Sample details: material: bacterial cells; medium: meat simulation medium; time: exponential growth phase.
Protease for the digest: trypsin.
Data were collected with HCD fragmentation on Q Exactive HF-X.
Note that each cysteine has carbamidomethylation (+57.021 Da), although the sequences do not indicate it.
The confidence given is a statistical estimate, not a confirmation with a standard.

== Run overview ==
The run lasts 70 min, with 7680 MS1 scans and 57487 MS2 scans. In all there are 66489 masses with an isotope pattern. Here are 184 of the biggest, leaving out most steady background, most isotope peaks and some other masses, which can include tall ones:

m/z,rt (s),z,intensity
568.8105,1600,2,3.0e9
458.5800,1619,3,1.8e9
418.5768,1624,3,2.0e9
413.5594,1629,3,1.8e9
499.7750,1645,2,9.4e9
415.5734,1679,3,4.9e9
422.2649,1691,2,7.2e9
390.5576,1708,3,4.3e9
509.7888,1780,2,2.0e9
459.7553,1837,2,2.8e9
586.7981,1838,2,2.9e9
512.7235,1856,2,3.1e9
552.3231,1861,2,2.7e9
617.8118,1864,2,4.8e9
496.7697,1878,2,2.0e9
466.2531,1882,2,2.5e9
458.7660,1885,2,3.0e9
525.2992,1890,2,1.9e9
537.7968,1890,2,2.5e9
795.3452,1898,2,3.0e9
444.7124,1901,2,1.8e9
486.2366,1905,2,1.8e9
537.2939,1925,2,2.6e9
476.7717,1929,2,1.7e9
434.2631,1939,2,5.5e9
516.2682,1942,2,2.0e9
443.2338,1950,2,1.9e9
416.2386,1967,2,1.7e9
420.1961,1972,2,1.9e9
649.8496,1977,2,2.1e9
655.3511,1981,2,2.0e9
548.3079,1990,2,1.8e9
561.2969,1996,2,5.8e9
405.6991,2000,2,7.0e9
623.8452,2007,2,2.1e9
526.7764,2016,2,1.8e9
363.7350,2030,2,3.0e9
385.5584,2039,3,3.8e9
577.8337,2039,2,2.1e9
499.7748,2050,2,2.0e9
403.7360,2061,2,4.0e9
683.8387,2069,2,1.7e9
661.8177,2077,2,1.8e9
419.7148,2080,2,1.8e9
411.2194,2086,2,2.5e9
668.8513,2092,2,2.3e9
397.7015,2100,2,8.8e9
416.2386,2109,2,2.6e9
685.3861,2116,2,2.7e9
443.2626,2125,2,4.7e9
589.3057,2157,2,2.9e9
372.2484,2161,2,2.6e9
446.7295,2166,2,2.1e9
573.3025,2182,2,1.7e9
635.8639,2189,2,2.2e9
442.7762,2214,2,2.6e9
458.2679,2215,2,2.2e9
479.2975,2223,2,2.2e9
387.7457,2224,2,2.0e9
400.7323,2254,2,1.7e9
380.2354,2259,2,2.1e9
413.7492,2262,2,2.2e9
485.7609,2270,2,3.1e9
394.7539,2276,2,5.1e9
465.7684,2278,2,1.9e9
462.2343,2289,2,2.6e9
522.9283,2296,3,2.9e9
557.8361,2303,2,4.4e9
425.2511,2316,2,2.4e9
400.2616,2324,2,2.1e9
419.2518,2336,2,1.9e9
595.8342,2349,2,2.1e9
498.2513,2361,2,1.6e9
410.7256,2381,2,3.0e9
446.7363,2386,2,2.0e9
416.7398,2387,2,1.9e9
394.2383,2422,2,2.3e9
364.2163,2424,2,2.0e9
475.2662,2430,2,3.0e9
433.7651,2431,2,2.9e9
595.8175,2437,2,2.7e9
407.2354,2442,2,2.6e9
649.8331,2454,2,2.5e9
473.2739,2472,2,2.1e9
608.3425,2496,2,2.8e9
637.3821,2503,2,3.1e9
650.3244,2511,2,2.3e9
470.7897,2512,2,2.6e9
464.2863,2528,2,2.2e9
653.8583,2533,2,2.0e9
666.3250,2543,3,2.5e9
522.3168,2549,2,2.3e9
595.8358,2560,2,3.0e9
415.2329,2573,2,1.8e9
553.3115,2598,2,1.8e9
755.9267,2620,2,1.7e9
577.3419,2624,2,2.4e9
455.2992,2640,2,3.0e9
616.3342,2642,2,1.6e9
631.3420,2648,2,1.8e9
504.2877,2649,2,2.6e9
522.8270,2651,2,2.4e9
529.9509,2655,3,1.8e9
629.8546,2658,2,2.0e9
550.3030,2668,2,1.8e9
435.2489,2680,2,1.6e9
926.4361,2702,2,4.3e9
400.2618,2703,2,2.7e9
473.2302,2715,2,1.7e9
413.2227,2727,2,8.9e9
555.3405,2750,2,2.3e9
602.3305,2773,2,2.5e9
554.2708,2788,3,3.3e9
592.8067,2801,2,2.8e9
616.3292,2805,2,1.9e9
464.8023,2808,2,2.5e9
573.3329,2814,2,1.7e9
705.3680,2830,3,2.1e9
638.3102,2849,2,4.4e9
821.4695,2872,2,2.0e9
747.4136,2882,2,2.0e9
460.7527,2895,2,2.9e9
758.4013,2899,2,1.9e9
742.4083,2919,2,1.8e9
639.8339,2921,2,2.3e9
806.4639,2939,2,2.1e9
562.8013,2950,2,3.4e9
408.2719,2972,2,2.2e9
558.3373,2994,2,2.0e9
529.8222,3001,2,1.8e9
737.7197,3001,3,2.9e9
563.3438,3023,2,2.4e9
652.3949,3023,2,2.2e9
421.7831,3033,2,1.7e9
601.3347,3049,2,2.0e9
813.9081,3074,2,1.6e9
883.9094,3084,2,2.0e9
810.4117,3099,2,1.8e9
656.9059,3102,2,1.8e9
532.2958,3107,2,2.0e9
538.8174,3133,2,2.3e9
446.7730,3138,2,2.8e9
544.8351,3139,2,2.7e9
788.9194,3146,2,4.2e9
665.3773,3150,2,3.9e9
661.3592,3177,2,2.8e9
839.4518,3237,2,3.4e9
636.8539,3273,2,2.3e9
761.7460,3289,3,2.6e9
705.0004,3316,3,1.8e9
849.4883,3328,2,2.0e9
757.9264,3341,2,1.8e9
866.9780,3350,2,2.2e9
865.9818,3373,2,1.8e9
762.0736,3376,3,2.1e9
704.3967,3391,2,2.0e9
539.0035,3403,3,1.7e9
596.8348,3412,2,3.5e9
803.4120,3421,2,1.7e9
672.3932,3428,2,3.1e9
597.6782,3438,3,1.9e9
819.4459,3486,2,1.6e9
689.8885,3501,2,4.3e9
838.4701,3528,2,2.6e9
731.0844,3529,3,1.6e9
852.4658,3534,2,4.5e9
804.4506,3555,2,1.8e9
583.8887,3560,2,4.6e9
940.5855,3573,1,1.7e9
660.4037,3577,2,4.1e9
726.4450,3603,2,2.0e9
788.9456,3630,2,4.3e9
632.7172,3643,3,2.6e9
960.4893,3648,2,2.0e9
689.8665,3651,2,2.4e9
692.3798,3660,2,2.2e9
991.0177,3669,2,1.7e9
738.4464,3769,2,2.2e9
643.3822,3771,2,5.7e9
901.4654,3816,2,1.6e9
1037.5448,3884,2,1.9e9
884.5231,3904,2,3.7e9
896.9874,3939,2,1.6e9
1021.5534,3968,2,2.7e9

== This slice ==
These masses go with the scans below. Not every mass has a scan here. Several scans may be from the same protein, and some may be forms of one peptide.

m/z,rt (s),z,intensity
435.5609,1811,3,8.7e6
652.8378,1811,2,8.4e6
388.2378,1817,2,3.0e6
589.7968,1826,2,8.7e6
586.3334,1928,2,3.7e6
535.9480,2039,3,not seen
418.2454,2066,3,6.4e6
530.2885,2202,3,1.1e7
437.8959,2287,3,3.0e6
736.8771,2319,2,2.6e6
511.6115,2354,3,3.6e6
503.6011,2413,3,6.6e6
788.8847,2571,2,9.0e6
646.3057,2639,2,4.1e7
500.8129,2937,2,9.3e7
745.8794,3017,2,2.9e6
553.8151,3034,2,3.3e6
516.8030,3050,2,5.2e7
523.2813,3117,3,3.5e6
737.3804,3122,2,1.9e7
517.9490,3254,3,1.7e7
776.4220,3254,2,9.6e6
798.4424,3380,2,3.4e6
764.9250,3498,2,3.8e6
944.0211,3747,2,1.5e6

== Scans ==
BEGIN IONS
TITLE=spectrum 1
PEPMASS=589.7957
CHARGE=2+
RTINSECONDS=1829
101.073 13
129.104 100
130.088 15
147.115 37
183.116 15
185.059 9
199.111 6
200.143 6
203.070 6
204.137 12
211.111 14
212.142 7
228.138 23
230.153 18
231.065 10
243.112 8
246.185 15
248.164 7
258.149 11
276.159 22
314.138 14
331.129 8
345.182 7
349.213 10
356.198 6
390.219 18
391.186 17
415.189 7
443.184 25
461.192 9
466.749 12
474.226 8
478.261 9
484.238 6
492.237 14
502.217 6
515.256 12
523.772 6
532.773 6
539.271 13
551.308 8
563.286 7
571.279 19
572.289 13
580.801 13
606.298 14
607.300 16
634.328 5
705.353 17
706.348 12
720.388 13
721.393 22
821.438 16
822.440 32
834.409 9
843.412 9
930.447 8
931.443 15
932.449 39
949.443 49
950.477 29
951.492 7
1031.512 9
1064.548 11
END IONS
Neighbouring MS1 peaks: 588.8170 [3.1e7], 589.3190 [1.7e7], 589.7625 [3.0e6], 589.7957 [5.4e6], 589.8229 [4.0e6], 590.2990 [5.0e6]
Peak annotations:
129.104	y1-H2O
949.443	y8
147.115	y1
230.153	b2
390.219	y3
130.088	y1-NH3
606.298	y5
539.271	y9++
204.137	y2
834.409	y7
474.226	b4
212.142	b2-H2O
345.182	b3
Putative peptide: TKDEVSEWGK [confident]
Source protein: PASTA domain-containing protein (CNY62_05020, A0A291BXH5)
Probably mixed in: LNQTLEETTK, charge 2, m/z 588.82; its peaks: b2 228.138, y2 248.164, y3 349.213, b3 356.198, y4 478.261, y5 607.300, y6 720.388, y7 821.438

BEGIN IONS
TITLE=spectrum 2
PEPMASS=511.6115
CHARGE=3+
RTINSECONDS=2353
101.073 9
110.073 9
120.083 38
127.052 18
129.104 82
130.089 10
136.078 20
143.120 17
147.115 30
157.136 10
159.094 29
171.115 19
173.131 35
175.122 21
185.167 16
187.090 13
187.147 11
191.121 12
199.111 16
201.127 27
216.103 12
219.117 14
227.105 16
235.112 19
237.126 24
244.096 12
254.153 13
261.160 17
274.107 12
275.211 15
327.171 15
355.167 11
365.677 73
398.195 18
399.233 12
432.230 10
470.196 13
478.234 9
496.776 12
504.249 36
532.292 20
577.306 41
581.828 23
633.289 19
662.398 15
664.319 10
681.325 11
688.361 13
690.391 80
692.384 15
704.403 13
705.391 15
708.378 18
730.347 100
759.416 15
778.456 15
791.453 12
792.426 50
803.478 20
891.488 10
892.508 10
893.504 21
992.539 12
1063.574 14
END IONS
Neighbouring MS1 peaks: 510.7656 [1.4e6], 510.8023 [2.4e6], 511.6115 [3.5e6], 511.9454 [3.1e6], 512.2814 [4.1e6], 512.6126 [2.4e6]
Peak annotations:
730.347	y7
129.104	y1-H2O
690.391	b6
365.677	y7++
577.306	b5
504.249	y5
147.115	y1
136.078	immonium Y
803.478	b7
633.289	y6
261.160	y2
662.398	a6
470.196	internal PEGGE
187.090	y3-NH3++
399.233	internal ADVI
244.096	internal EGG
130.089	y1-NH3
478.234	b4
Putative peptide: KYADVIIPEGGENK [confident]
Source protein: Uridine kinase (udk, A0A1D2KAC8)
Probably mixed in: GDTVVATVSSVEDKK, charge 3, m/z 512.28; its peaks: b3 274.107, y2 275.211, y6 705.391, y7 792.426, y8 891.488, y9 992.539, y10 1063.574

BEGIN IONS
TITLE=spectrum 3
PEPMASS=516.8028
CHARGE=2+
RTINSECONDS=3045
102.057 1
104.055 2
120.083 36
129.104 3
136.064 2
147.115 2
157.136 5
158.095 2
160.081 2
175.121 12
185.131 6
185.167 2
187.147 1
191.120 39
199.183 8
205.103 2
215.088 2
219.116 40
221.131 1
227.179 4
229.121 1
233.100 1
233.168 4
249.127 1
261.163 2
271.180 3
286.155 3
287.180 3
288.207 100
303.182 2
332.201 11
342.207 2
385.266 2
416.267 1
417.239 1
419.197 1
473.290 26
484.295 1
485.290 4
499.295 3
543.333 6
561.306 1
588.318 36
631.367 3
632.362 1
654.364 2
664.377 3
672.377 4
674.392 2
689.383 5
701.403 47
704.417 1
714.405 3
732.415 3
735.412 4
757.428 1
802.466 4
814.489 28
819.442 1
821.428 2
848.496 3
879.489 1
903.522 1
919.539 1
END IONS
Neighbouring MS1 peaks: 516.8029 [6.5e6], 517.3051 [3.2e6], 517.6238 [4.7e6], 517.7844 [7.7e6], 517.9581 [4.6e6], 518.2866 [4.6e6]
Peak annotations:
701.403	y6
219.116	b2
191.120	a2
120.083	immonium F
588.318	y5
814.489	y7
473.290	y4
175.121	y1
332.201	b3
199.183	internal IL-CO
233.168	internal FI-CO
227.179	internal IL
286.155	y2-NH3
303.182	y2
342.207	internal ILD
261.163	internal FI
158.095	y1-NH3
416.267	y3
229.121	internal LD
Putative peptide: AFILDGIQR [confident]
Source protein: DUF262 domain-containing protein (CNY62_09885, A0A291KHV5)
Probably mixed in: IRDVFTFEGTPIR, charge 3, m/z 517.62; its peaks: y2 288.207, b4 484.295, y5 543.333, b5 631.367, y6 672.377, b6 732.415, y7 819.442, b7 879.489

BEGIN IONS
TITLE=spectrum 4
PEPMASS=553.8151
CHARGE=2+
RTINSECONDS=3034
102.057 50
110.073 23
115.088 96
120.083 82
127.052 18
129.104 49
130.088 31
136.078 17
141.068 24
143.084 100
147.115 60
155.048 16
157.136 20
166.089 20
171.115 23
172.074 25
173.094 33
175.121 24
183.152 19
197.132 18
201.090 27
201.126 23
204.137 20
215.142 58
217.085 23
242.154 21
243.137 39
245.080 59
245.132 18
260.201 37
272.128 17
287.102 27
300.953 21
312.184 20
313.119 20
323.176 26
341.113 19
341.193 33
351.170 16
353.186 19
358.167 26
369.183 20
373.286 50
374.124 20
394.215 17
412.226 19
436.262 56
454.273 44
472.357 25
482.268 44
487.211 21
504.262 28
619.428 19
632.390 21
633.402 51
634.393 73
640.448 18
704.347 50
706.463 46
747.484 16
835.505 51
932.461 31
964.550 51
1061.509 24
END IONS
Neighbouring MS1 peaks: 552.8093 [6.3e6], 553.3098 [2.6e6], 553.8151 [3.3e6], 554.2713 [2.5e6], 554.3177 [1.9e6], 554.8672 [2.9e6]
Peak annotations:
143.084	b2
115.088	a2
120.083	immonium F
147.115	y1
964.550	y8
835.505	y7
102.057	immonium E
373.286	y3
129.104	y1-H2O
706.463	y6
260.201	y2
130.088	y1-NH3
472.357	y4
619.428	y5
272.128	b3
Putative peptide: AAEESFVLLK [confident]
Source protein: beta-glucosidase (CNY62_02925, A0A291KE00)
Probably mixed in: IEDELEDLAEYHGK, charge 3, m/z 554.27; its peaks: y2 204.137, b2 243.137, b3 358.167, b4 487.211, y4 504.262, y6 704.347, y8 932.461, y9 1061.509

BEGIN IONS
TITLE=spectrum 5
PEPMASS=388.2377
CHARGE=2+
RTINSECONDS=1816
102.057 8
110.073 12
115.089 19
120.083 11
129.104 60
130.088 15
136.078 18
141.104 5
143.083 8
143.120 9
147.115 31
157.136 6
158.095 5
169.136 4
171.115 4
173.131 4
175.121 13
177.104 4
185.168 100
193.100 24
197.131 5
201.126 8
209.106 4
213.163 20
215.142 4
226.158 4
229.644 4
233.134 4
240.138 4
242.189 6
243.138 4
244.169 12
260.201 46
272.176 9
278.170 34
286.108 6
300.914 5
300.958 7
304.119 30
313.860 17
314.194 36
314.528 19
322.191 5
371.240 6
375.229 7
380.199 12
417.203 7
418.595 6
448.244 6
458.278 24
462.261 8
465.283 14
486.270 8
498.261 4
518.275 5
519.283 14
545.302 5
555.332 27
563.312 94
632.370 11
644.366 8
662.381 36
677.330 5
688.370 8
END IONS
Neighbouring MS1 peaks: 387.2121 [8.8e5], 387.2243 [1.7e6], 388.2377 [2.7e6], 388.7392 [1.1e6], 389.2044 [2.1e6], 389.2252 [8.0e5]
Peak annotations:
185.168	a2
563.312	y5
129.104	y1-H2O
260.201	y2
662.381	y6
147.115	y1
304.119	internal TSD
213.163	b2
130.088	y1-NH3
462.261	y4
644.366	y6-H2O
417.203	internal TSDI
375.229	y3
242.189	y2-H2O
286.108	internal TSD-H2O
545.302	y5-H2O
498.261	b5-H2O
Putative peptide: IVTSDIK [confident]
Source protein: DUF262 domain-containing protein (CNY62_09885, A0A291KHV5)

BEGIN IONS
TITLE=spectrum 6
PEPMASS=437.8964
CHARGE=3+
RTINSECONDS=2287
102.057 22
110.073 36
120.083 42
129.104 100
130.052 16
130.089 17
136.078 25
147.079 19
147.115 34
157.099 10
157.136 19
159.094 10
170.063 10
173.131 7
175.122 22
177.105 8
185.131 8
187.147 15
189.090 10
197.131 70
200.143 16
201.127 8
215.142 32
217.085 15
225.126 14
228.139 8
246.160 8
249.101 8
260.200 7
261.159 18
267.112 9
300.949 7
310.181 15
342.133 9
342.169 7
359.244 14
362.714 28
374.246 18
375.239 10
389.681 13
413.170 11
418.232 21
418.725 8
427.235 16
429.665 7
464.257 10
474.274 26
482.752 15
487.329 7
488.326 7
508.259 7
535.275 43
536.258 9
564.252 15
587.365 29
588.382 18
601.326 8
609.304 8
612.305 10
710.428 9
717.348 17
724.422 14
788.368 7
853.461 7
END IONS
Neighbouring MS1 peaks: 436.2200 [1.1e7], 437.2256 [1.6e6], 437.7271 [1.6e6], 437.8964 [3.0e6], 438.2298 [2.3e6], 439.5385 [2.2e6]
Peak annotations:
535.275	y9++
110.073	immonium H
215.142	a2
587.365	y5
362.714	y6++
474.274	y4
102.057	a1
175.122	y1
418.232	y7-H2O++
427.235	y7++
482.752	y8-H2O++
359.244	y3
225.126	b2-H2O
724.422	y6
246.160	y2
418.725	y7-NH3++
853.461	y7
Putative peptide: ELSEEHLDIAR [confident]
Source protein: beta-glucosidase (CNY62_02925, A0A291KE00)

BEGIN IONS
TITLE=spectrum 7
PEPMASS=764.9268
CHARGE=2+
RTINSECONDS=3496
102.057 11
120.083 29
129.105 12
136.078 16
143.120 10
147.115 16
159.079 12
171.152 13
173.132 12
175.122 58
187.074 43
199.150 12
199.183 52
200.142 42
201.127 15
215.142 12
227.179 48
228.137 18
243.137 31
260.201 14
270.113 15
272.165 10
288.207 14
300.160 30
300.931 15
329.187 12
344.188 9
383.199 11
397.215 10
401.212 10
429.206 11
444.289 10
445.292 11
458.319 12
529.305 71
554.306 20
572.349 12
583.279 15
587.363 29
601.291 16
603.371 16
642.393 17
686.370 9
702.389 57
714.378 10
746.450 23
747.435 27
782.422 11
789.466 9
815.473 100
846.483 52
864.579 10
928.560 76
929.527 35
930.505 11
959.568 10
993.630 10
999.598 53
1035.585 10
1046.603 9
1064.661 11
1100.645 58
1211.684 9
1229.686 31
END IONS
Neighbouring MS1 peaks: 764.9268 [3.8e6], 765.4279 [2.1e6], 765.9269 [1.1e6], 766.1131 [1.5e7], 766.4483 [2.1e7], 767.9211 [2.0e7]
Peak annotations:
815.473	y7
928.560	y8
175.122	y1
1100.645	y10
702.389	y6
999.598	y9
199.183	internal IL-CO
227.179	internal IL
187.074	b2
1229.686	y11
243.137	internal EI
300.160	b3
587.363	y5
601.291	b6
583.279	b6-H2O
288.207	y2
458.319	y4
159.079	a2
215.142	internal EI-CO
429.206	b4
102.057	immonium E
272.165	a3
401.212	a4
714.378	b7
344.188	internal IET
1211.684	y11-H2O
Putative peptide: GEIETAILDEAVLR [confident]
Source protein: beta-glucosidase (CNY62_02925, A0A291KE00)

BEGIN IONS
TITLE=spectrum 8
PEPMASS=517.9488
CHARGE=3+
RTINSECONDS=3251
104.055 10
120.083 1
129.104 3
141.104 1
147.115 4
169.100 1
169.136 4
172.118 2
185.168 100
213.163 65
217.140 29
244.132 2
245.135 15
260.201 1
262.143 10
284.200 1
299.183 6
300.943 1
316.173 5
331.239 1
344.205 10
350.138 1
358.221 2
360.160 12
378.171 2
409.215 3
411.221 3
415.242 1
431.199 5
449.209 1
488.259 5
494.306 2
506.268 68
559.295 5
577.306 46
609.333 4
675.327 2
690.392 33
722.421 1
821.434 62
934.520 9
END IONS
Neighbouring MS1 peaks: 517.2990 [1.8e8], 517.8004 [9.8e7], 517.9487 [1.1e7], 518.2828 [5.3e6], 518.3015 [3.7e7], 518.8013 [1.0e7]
Peak annotations:
104.055	immonium M
488.259	b4
609.333	y5
147.115	y1
129.104	y1-H2O
494.306	y4
331.239	y3
722.421	y6
260.201	y2
Putative peptide: MKDLIDNIDYALK [probable]
Source protein: DUF262 domain-containing protein (CNY62_09885, A0A291KHV5)
Probably mixed in: VLMIAPFDK, charge 2, m/z 517.30; its peaks: b2 213.163, y2 262.143, b3 344.205, y3 409.215, y4 506.268, y5 577.306, y6 690.392, y7 821.434, y8 934.520

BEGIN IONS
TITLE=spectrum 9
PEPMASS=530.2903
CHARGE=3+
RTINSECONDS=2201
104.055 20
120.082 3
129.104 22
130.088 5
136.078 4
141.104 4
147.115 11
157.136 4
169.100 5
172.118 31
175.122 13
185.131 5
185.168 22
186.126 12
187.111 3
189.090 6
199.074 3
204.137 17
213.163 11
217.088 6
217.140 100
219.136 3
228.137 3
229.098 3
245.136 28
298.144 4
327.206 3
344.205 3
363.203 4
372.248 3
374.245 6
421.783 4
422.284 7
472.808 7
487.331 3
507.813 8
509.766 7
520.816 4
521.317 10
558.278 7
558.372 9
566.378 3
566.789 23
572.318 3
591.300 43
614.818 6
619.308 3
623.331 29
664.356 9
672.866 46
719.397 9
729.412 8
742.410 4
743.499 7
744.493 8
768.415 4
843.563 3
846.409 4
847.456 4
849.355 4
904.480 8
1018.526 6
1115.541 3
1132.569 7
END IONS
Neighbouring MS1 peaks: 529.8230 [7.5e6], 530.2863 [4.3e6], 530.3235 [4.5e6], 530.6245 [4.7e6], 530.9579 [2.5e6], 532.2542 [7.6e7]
Peak annotations:
217.140	a2
672.866	y12++
591.300	y5
623.331	y11++
245.136	b2
566.789	y10++
185.168	internal IV-CO
104.055	immonium M
175.122	y1
213.163	internal IV
719.397	y6
664.356	y12-NH3++
729.412	y13++
904.480	y8
509.766	y9++
558.278	y10-NH3++
1132.569	y10
189.090	internal ST
614.818	y11-NH3++
1018.526	y9
363.203	y3
742.410	b7
847.456	y7
228.137	internal LN
344.205	b3
229.098	internal NN
1115.541	y10-NH3
327.206	internal VLN
Putative peptide: MIVLNNGQKPMSTR [confident]
Source protein: DUF262 domain-containing protein (CNY62_09885, A0A291KHV5)

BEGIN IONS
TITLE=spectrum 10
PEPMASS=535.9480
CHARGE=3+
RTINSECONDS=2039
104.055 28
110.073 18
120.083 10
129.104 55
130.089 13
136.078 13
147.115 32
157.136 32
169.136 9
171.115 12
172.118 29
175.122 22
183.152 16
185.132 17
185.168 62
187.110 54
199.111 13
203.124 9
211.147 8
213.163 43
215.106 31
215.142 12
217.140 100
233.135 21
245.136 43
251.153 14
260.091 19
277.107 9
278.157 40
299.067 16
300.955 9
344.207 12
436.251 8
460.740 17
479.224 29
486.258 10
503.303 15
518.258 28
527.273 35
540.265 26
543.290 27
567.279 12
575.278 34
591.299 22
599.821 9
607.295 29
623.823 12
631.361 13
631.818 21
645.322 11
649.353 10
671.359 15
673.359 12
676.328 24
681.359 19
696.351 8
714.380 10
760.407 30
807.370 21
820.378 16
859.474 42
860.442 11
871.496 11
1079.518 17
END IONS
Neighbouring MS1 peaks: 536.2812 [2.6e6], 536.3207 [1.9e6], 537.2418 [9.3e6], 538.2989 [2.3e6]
Against scan 9, this peptide measures about 16.97 Da heavier. The peaks in common include that scan's b2, b3 and y1. Shifted by that mass, divided by the ion's charge: that scan's y9++ to 518.258, y10++ to 575.278, y11++ to 631.818, y12++ to 681.359.
Peak annotations:
217.140	a2
245.136	b2
575.278	y10++
607.295	y5
104.055	immonium M
518.258	y9++
175.122	y1
631.818	y11++
681.359	y12++
460.740	y8++
344.207	b3
486.258	y9-CH4SO++
649.353	y12-CH4SO++
599.821	y11-CH4SO++
Putative peptide: MIVLNN(deam)GQKPM(ox)STR [probable]
Source protein: DUF262 domain-containing protein (CNY62_09885, A0A291KHV5)

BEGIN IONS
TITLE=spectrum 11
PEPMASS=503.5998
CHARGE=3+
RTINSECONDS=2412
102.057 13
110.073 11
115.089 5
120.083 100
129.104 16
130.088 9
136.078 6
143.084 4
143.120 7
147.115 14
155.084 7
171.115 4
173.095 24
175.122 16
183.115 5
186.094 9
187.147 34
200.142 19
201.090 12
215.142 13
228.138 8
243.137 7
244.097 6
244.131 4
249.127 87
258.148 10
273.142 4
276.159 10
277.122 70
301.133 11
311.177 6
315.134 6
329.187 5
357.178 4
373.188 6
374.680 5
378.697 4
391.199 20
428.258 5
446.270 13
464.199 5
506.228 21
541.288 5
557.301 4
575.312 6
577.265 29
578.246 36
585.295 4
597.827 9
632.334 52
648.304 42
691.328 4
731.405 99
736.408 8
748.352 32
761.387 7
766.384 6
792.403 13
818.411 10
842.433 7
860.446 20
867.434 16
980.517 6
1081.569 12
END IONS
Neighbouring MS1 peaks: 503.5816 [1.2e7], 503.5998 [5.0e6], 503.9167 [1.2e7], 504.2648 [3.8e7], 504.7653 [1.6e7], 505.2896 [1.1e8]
Peak annotations:
120.083	immonium F
173.095	a2
867.434	y7
129.104	y1-H2O
147.115	y1
102.057	immonium E
201.090	b2
1081.569	y9
130.088	y1-NH3
597.827	y10++
315.134	b3
766.384	y6
311.177	internal NIT-H2O
980.517	y8
541.288	y9++
329.187	internal NIT
Putative peptide: AENITITDDFNKK [confident]
Source protein: PASTA domain-containing protein (CNY62_05020, A0A291BXH5)
Probably mixed in: FEVGEGIEK, charge 2, m/z 504.26; its peaks: y2 276.159, b2 277.122, y4 446.270, y5 575.312, y6 632.334, y7 731.405, y8 860.446

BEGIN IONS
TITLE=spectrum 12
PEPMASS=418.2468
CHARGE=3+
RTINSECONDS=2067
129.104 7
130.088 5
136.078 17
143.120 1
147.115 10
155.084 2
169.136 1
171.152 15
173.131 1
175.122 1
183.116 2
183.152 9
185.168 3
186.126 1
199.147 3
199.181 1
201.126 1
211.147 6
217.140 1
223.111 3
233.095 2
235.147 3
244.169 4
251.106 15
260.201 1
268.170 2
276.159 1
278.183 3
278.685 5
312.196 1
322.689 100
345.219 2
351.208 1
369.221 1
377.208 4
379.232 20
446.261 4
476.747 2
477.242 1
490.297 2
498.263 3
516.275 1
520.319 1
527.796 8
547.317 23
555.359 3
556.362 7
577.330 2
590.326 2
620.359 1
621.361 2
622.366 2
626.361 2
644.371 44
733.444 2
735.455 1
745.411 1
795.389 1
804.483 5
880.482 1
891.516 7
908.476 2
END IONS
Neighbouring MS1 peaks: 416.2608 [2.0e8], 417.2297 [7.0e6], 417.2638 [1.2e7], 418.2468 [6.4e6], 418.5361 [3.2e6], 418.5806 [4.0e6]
Peak annotations:
136.078	immonium Y
171.152	a2
147.115	y1
527.796	y9++
129.104	y1-H2O
891.516	y8
130.088	y1-NH3
804.483	y7
446.261	y8++
199.147	b2
733.444	y6
577.330	y10++
260.201	y2
520.319	y4
Putative peptide: VVYSAGRPYLK [confident]
Source protein: PASTA domain-containing protein (CNY62_05020, A0A291BXH5)

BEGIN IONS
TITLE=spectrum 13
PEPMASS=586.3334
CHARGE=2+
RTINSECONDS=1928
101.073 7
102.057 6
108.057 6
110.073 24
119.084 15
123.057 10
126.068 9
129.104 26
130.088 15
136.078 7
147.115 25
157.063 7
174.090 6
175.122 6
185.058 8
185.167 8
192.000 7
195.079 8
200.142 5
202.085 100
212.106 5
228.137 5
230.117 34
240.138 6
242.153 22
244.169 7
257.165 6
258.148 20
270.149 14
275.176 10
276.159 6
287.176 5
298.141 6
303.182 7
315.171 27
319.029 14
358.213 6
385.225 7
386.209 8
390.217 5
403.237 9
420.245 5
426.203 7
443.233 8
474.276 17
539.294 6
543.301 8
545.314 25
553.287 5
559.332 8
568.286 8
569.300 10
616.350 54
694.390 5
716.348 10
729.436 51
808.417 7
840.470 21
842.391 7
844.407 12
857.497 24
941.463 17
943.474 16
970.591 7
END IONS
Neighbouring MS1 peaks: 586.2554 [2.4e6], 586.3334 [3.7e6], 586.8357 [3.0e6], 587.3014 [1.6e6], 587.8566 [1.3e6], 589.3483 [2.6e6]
Peak annotations:
202.085	b2
616.350	y6
729.436	y7
315.171	b3
129.104	y1-H2O
545.314	y5
147.115	y1
857.497	y8
242.153	internal IQ
840.470	y8-NH3
258.148	y2-NH3
474.276	y4
130.088	y1-NH3
275.176	y2
403.237	y3
185.058	b2-NH3
386.209	y3-NH3
443.233	b4
385.225	y3-H2O
426.203	b4-NH3
970.591	y9
101.073	immonium Q
539.294	b5-NH3
298.141	b3-NH3
257.165	y2-H2O
174.090	a2
200.142	internal NI-CO
228.137	internal NI
287.176	a3
Putative peptide: SNIQLAAAQQK [confident]
Source protein: beta-glucosidase (CNY62_02925, A0A291KE00)
Probably mixed in: TQVQYYGTGR, charge 2, m/z 586.80; its peaks: y1 175.122, b2 230.117, y4 390.217, y6 716.348, y7 844.407, y8 943.474

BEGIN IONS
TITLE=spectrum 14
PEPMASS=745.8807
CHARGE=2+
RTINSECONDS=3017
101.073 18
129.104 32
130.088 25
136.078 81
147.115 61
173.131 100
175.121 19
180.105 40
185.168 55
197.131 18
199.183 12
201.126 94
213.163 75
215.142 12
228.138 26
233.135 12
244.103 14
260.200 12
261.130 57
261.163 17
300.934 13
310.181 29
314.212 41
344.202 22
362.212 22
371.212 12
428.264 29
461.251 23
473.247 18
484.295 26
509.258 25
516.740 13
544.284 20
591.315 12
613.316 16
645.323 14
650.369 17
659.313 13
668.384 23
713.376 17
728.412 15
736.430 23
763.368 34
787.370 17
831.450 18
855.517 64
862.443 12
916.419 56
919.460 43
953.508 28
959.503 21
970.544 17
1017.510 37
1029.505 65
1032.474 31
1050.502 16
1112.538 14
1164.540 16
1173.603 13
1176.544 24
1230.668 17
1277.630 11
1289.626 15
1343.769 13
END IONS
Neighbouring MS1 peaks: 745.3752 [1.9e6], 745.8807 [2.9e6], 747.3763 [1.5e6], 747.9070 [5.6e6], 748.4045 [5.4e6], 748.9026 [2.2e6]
Peak annotations:
173.131	a2
201.126	b2
136.078	immonium Y
1029.505	y8
147.115	y1
916.419	y7
314.212	b3
1017.510	b9
129.104	y1-H2O
310.181	y2
953.508	b9-CH4SO
130.088	y1-NH3
1176.544	y9
461.251	b4
544.284	y4
101.073	immonium Q
473.247	y3
787.370	y6
713.376	parent-CH4SO++
613.316	y10-CH4SO++
1289.626	y10
1112.538	y9-CH4SO
645.323	y10++
659.313	y5
Putative peptide: SILM(ox)IEQDAYYK with an M+1 precursor [confident]
Source protein: Uridine kinase (udk, A0A1D2KAC8)

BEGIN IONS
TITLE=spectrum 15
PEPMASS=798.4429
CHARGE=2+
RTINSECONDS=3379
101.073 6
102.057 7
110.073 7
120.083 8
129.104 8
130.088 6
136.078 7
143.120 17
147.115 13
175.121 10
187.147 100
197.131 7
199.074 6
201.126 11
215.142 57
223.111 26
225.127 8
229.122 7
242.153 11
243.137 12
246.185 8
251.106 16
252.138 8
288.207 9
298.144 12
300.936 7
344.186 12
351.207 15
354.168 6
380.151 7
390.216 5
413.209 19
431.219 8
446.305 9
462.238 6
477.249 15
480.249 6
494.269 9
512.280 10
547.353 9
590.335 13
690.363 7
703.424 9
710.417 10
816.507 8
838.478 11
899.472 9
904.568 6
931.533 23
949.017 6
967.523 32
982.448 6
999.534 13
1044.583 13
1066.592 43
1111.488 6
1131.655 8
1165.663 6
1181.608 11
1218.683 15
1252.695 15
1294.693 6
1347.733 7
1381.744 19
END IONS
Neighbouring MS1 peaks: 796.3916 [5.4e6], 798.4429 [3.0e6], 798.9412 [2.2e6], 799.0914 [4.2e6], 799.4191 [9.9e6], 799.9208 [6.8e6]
Peak annotations:
187.147	a2
215.142	b2
1066.592	y9
967.523	y8
1381.744	y12
413.209	b4-H2O
1252.695	y11
147.115	y1
243.137	internal IE
344.186	b3
201.126	internal TV
838.478	y7
512.280	b5-H2O
710.417	y6
446.305	y4
547.353	y5
246.185	y2
431.219	b4
129.104	y1-H2O
225.127	internal IE-H2O
197.131	b2-H2O
229.122	internal VE
136.078	immonium Y
102.057	immonium E
130.088	y1-NH3
101.073	immonium Q
1165.663	y10
Putative peptide: TIESVVEQYTTVVK [confident]
Source protein: Uridine kinase (udk, A0A1D2KAC8)

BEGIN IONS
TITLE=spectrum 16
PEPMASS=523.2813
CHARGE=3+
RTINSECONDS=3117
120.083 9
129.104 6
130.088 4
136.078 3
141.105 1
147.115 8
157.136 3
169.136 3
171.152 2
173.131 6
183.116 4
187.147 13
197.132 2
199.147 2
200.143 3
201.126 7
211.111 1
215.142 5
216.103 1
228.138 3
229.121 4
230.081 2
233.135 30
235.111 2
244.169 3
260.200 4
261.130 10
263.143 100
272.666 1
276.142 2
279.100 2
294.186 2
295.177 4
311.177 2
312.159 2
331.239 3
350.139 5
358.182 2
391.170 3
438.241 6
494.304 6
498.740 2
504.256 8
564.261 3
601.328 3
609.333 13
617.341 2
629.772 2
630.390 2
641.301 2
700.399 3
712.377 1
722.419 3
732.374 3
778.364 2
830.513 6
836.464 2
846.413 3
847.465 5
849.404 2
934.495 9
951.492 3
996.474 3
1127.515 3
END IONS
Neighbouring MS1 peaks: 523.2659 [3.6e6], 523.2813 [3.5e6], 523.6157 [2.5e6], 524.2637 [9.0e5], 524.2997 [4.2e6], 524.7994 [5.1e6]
Against scan 8, the neutral mass is about 16.00 Da heavier. The peaks in common include scan 8's y1, y2, y3, y4, y5 and y6. Shifted by that mass: scan 8's b4 to 504.256.
Peak annotations:
609.333	y5
504.256	b4
147.115	y1
494.304	y4
129.104	y1-H2O
130.088	y1-NH3
260.200	y2
331.239	y3
951.492	y8
846.413	b7
136.078	immonium Y
391.170	b3
732.374	b6
722.419	y6
617.341	b5
836.464	y7
276.142	b2
Putative peptide: M(ox)KDLIDNIDYALK [confident]
Source protein: DUF262 domain-containing protein (CNY62_09885, A0A291KHV5)
Probably mixed in: INTIMFAHTDMFK, charge 3, m/z 523.60; its peaks: b2 228.138, y2 294.186, y5 641.301, y6 778.364, y7 849.404, y8 996.474, y9 1127.515

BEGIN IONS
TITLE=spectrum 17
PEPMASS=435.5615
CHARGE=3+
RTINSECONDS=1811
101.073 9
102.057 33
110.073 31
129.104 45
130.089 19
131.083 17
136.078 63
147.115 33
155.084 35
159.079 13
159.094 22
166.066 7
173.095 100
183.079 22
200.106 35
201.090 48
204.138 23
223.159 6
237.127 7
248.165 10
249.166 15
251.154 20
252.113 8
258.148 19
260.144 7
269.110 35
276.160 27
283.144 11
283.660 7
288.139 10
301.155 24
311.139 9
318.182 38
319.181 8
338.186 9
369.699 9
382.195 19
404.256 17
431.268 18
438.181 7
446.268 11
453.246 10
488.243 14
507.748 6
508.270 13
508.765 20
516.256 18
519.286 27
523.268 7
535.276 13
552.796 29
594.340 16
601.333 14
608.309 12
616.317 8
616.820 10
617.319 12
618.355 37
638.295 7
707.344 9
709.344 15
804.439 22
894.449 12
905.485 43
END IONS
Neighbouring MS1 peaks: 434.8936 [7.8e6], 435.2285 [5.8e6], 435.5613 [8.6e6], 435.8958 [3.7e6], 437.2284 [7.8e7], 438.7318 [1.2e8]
Peak annotations:
173.095	a2
201.090	b2
129.104	y1-H2O
905.485	y7
618.355	y5
200.106	internal AQ
147.115	y1
102.057	immonium E
552.796	y9++
276.160	y2
519.286	y4
301.155	internal AQT
183.079	b2-H2O
159.094	immonium W
804.439	y6
508.765	y8-NH3++
258.148	y2-H2O
130.089	y1-NH3
404.256	y3
601.333	y5-NH3
508.270	y8-H2O++
617.319	y10++
608.309	y10-H2O++
283.144	internal AQT-H2O
288.139	internal TW
453.246	y7++
101.073	immonium Q
260.144	y4++
Putative peptide: AEAQTWVDKEK [confident]
Source protein: PASTA domain-containing protein (CNY62_05020, A0A291BXH5)
Probably mixed in: ASLHNADYINGK, charge 3, m/z 434.89; its peaks: b2 159.079, y2 204.138, y3 318.182, y4 431.268, b5 523.268, y8 894.449

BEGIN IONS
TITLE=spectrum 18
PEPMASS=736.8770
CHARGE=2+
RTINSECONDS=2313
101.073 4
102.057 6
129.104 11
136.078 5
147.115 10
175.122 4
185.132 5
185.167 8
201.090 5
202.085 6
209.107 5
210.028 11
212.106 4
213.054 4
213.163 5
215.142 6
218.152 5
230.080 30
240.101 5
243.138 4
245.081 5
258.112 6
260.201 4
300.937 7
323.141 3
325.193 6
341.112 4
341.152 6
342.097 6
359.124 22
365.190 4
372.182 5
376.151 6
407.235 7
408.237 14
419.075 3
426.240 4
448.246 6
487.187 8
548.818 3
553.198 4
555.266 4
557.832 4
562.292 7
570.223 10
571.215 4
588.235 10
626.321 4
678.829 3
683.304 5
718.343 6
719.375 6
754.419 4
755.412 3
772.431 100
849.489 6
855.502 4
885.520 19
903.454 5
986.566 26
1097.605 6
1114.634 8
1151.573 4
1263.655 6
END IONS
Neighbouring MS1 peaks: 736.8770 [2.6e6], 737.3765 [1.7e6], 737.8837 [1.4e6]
Peak annotations:
772.431	y7
230.080	b2
986.566	y9
359.124	b3
885.520	y8
129.104	y1-H2O
588.235	b5
147.115	y1
570.223	b5-H2O
1114.634	y10
487.187	b4
562.292	y5
1097.605	y10-NH3
202.085	a2
102.057	immonium E
448.246	y4
215.142	internal TL
342.097	b3-NH3
258.112	internal EQ
325.193	internal PLN
218.152	y2
683.304	b6-H2O
240.101	internal EQ-H2O
201.090	internal EA
245.081	internal DE
626.321	internal PLNTEA
571.215	b5-NH3
754.419	y7-H2O
426.240	internal PLNT
213.054	b2-NH3
101.073	immonium Q
341.112	b3-H2O
755.412	y7-NH3
Putative peptide: NDEQTLPLNTEAK [confident]
Source protein: beta-glucosidase (CNY62_02925, A0A291KE00)

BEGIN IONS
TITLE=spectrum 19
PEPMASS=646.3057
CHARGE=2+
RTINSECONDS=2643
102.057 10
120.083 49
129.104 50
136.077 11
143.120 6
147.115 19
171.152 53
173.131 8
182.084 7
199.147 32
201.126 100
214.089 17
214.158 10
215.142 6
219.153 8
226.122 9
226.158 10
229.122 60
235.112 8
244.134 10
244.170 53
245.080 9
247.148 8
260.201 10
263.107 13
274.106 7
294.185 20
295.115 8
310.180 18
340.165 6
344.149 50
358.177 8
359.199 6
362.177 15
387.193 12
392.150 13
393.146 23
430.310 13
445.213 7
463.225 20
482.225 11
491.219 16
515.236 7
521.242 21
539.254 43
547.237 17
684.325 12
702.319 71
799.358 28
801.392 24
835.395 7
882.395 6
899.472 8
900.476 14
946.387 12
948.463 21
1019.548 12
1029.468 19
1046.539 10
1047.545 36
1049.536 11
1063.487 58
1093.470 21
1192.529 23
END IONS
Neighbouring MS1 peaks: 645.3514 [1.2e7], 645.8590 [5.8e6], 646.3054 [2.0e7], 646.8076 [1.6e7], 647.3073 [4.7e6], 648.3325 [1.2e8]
Peak annotations:
201.126	a2
702.319	y6
229.122	b2
1063.487	y9
344.149	b3
120.083	immonium F
539.254	y5
801.392	y7
1192.529	y10
393.146	internal YGGD
521.242	y5-H2O
948.463	y8
463.225	a4
310.180	y2
491.219	b4
362.177	internal DFV
263.107	internal DF
392.150	internal EDF
136.077	immonium Y
102.057	immonium E
244.134	internal DK
245.080	internal ED
219.153	internal FV-CO
247.148	internal FV
235.112	internal DF-CO
358.177	internal GGDK
182.084	y1
Putative peptide: VEDFVYGGDKY [confident]
Source protein: DUF262 domain-containing protein (CNY62_09885, A0A291KHV5)

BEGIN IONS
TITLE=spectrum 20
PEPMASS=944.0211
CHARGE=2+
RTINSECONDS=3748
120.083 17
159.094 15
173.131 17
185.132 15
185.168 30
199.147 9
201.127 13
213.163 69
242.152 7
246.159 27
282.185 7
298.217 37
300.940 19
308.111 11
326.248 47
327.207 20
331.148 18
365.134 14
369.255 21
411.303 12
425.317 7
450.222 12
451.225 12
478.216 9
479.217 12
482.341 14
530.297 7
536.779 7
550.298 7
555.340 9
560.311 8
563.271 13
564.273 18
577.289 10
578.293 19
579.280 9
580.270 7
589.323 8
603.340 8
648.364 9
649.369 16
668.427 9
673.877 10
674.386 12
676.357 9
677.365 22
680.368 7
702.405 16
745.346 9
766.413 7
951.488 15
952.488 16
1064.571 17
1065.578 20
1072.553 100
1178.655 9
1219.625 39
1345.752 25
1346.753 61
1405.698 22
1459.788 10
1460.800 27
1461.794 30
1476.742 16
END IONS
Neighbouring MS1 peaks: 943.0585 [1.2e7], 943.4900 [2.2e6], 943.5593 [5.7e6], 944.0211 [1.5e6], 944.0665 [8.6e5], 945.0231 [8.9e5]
Peak annotations:
1072.553	y11
1219.625	y12
298.217	b3
1405.698	y13
120.083	immonium F
702.405	y7
1476.742	y14
185.132	b2
159.094	immonium W
482.341	b5
451.225	y9-NH3++
411.303	b4
668.427	b6
536.779	y11++
Putative peptide: AILIAWFPGSEGANALTR [probable]
Source protein: beta-glucosidase (CNY62_02925, A0A291KE00)

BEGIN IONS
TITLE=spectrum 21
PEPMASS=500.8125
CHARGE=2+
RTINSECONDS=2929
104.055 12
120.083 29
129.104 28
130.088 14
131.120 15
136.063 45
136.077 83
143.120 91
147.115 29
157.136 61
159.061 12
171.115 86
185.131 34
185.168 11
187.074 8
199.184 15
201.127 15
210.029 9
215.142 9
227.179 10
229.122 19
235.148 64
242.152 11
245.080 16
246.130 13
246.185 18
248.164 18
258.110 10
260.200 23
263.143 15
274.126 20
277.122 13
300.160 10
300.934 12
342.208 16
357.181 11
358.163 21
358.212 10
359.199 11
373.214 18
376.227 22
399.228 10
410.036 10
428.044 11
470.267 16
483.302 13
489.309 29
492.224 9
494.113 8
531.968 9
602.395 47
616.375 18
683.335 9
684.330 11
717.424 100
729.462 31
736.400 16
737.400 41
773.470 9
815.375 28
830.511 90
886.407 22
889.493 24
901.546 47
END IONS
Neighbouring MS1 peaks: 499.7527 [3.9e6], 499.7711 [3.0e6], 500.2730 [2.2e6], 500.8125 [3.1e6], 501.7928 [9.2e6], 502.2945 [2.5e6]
Peak annotations:
717.424	y6
143.120	a2
830.511	y7
171.115	b2
901.546	y8
602.395	y5
489.309	y4
147.115	y1
129.104	y1-H2O
376.227	y3
248.164	y2
342.208	internal IDL
470.267	internal DLLQ
130.088	y1-NH3
359.199	y3-NH3
358.212	y3-H2O
399.228	b4
300.160	internal AID
Putative peptide: VAIDLLQTK [confident]
Source protein: Uridine kinase (udk, A0A1D2KAC8)

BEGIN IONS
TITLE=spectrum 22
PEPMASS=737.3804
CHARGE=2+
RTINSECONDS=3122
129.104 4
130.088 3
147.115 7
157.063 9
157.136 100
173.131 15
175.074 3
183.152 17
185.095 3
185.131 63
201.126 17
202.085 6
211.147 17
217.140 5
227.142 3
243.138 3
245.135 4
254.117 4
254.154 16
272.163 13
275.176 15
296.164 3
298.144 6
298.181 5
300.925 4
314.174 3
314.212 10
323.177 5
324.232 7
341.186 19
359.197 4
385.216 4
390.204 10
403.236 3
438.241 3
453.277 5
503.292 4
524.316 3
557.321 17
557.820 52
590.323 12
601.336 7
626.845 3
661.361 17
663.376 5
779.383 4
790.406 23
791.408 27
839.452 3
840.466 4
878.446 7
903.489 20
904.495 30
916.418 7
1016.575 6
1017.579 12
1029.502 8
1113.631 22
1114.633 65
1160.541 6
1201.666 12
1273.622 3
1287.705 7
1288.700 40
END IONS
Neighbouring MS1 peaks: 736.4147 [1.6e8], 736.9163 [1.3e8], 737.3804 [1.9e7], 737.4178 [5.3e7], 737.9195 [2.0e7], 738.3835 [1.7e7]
Peak annotations:
201.126	b2
173.131	a2
314.212	b3
1029.502	y8
916.418	y7
147.115	y1
1160.541	y9
129.104	y1-H2O
1273.622	y10
130.088	y1-NH3
Putative peptide: SILMIEQDAYYK [probable]
Source protein: Uridine kinase (udk, A0A1D2KAC8)

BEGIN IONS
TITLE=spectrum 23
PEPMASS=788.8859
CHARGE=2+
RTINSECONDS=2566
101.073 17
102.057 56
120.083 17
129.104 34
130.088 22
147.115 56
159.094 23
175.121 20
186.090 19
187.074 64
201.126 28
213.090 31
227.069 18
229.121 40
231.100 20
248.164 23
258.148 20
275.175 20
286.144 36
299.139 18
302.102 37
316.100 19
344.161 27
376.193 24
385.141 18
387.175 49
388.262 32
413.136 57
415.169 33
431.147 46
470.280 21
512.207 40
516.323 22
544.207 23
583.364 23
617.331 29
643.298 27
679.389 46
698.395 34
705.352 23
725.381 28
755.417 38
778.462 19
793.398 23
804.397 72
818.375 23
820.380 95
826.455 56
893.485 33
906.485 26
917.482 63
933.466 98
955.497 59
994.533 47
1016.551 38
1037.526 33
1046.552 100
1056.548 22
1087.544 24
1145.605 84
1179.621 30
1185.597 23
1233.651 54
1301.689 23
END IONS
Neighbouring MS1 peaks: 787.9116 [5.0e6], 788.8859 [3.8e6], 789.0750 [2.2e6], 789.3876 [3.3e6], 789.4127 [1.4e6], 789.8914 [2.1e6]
Peak annotations:
1046.552	y9
933.466	y8
820.380	y7
413.136	b4-H2O
102.057	a1
147.115	y1
431.147	b4
512.207	b5-H2O
302.102	b3
286.144	internal GEV
129.104	y1-H2O
643.298	b6
705.352	y6
248.164	y2
130.088	y1-NH3
227.069	b2-H2O
101.073	immonium Q
Putative peptide: EDGEVLIDDQDVTK with an M+1 precursor [confident]
Source protein: Petrobactin iron-siderophore ABC transporter (ATP-binding protein) (pbtP, A0A2X0S956)

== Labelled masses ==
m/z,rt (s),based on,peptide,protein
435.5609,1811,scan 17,AEAQTWVDKEK,PASTA domain-containing protein (A0A291BXH5)
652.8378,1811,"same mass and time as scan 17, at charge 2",AEAQTWVDKEK,PASTA domain-containing protein (A0A291BXH5)
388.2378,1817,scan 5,IVTSDIK,DUF262 domain-containing protein (A0A291KHV5)
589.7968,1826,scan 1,TKDEVSEWGK,PASTA domain-containing protein (A0A291BXH5)
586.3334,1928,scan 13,SNIQLAAAQQK,beta-glucosidase (A0A291KE00)
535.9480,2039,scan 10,MIVLNN(deam)GQKPM(ox)STR,DUF262 domain-containing protein (A0A291KHV5)
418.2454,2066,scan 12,VVYSAGRPYLK,PASTA domain-containing protein (A0A291BXH5)
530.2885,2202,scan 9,MIVLNNGQKPMSTR,DUF262 domain-containing protein (A0A291KHV5)
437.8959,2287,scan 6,ELSEEHLDIAR,beta-glucosidase (A0A291KE00)
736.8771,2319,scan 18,NDEQTLPLNTEAK,beta-glucosidase (A0A291KE00)
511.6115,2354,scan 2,KYADVIIPEGGENK,udk
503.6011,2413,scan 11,AENITITDDFNKK,PASTA domain-containing protein (A0A291BXH5)
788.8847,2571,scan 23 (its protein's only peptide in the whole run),EDGEVLIDDQDVTK with an M+1 precursor,pbtP (rests on one peptide)
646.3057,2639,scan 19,VEDFVYGGDKY,DUF262 domain-containing protein (A0A291KHV5)
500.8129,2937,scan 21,VAIDLLQTK,udk
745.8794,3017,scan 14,SILM(ox)IEQDAYYK with an M+1 precursor,udk
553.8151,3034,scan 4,AAEESFVLLK,beta-glucosidase (A0A291KE00)
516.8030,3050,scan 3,AFILDGIQR,DUF262 domain-containing protein (A0A291KHV5)
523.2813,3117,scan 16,M(ox)KDLIDNIDYALK,DUF262 domain-containing protein (A0A291KHV5)
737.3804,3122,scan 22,SILMIEQDAYYK,udk
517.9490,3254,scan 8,MKDLIDNIDYALK,DUF262 domain-containing protein (A0A291KHV5)
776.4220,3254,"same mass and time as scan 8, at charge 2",MKDLIDNIDYALK,DUF262 domain-containing protein (A0A291KHV5)
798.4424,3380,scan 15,TIESVVEQYTTVVK,udk
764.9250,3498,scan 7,GEIETAILDEAVLR,beta-glucosidase (A0A291KE00)
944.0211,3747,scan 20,AILIAWFPGSEGANALTR,beta-glucosidase (A0A291KE00)

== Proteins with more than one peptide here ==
- Scans 1, 11, 12 and 17: 4 peptides of PASTA domain-containing protein (CNY62_05020, A0A291BXH5). These scans cover residues 208-231, 282-291 and 394-404 of its 515 residues.
- Scans 2, 14, 15, 21 and 22: 4 peptides of Uridine kinase (udk, A0A1D2KAC8). These scans cover residues 33-44, 153-166 and 178-200 of its 209 residues.
- Scans 3, 5, 8, 9, 10, 16 and 19: 5 peptides of DUF262 domain-containing protein (CNY62_09885, A0A291KHV5). These scans cover residues 96-104, 142-155, 229-235, 294-306 and 341-351 of its 351 residues.
- Scans 4, 6, 7, 13, 18 and 20: 6 peptides of beta-glucosidase (CNY62_02925, A0A291KE00). These scans cover residues 318-331, 355-365, 367-389, 476-486 and 519-536 of its 723 residues.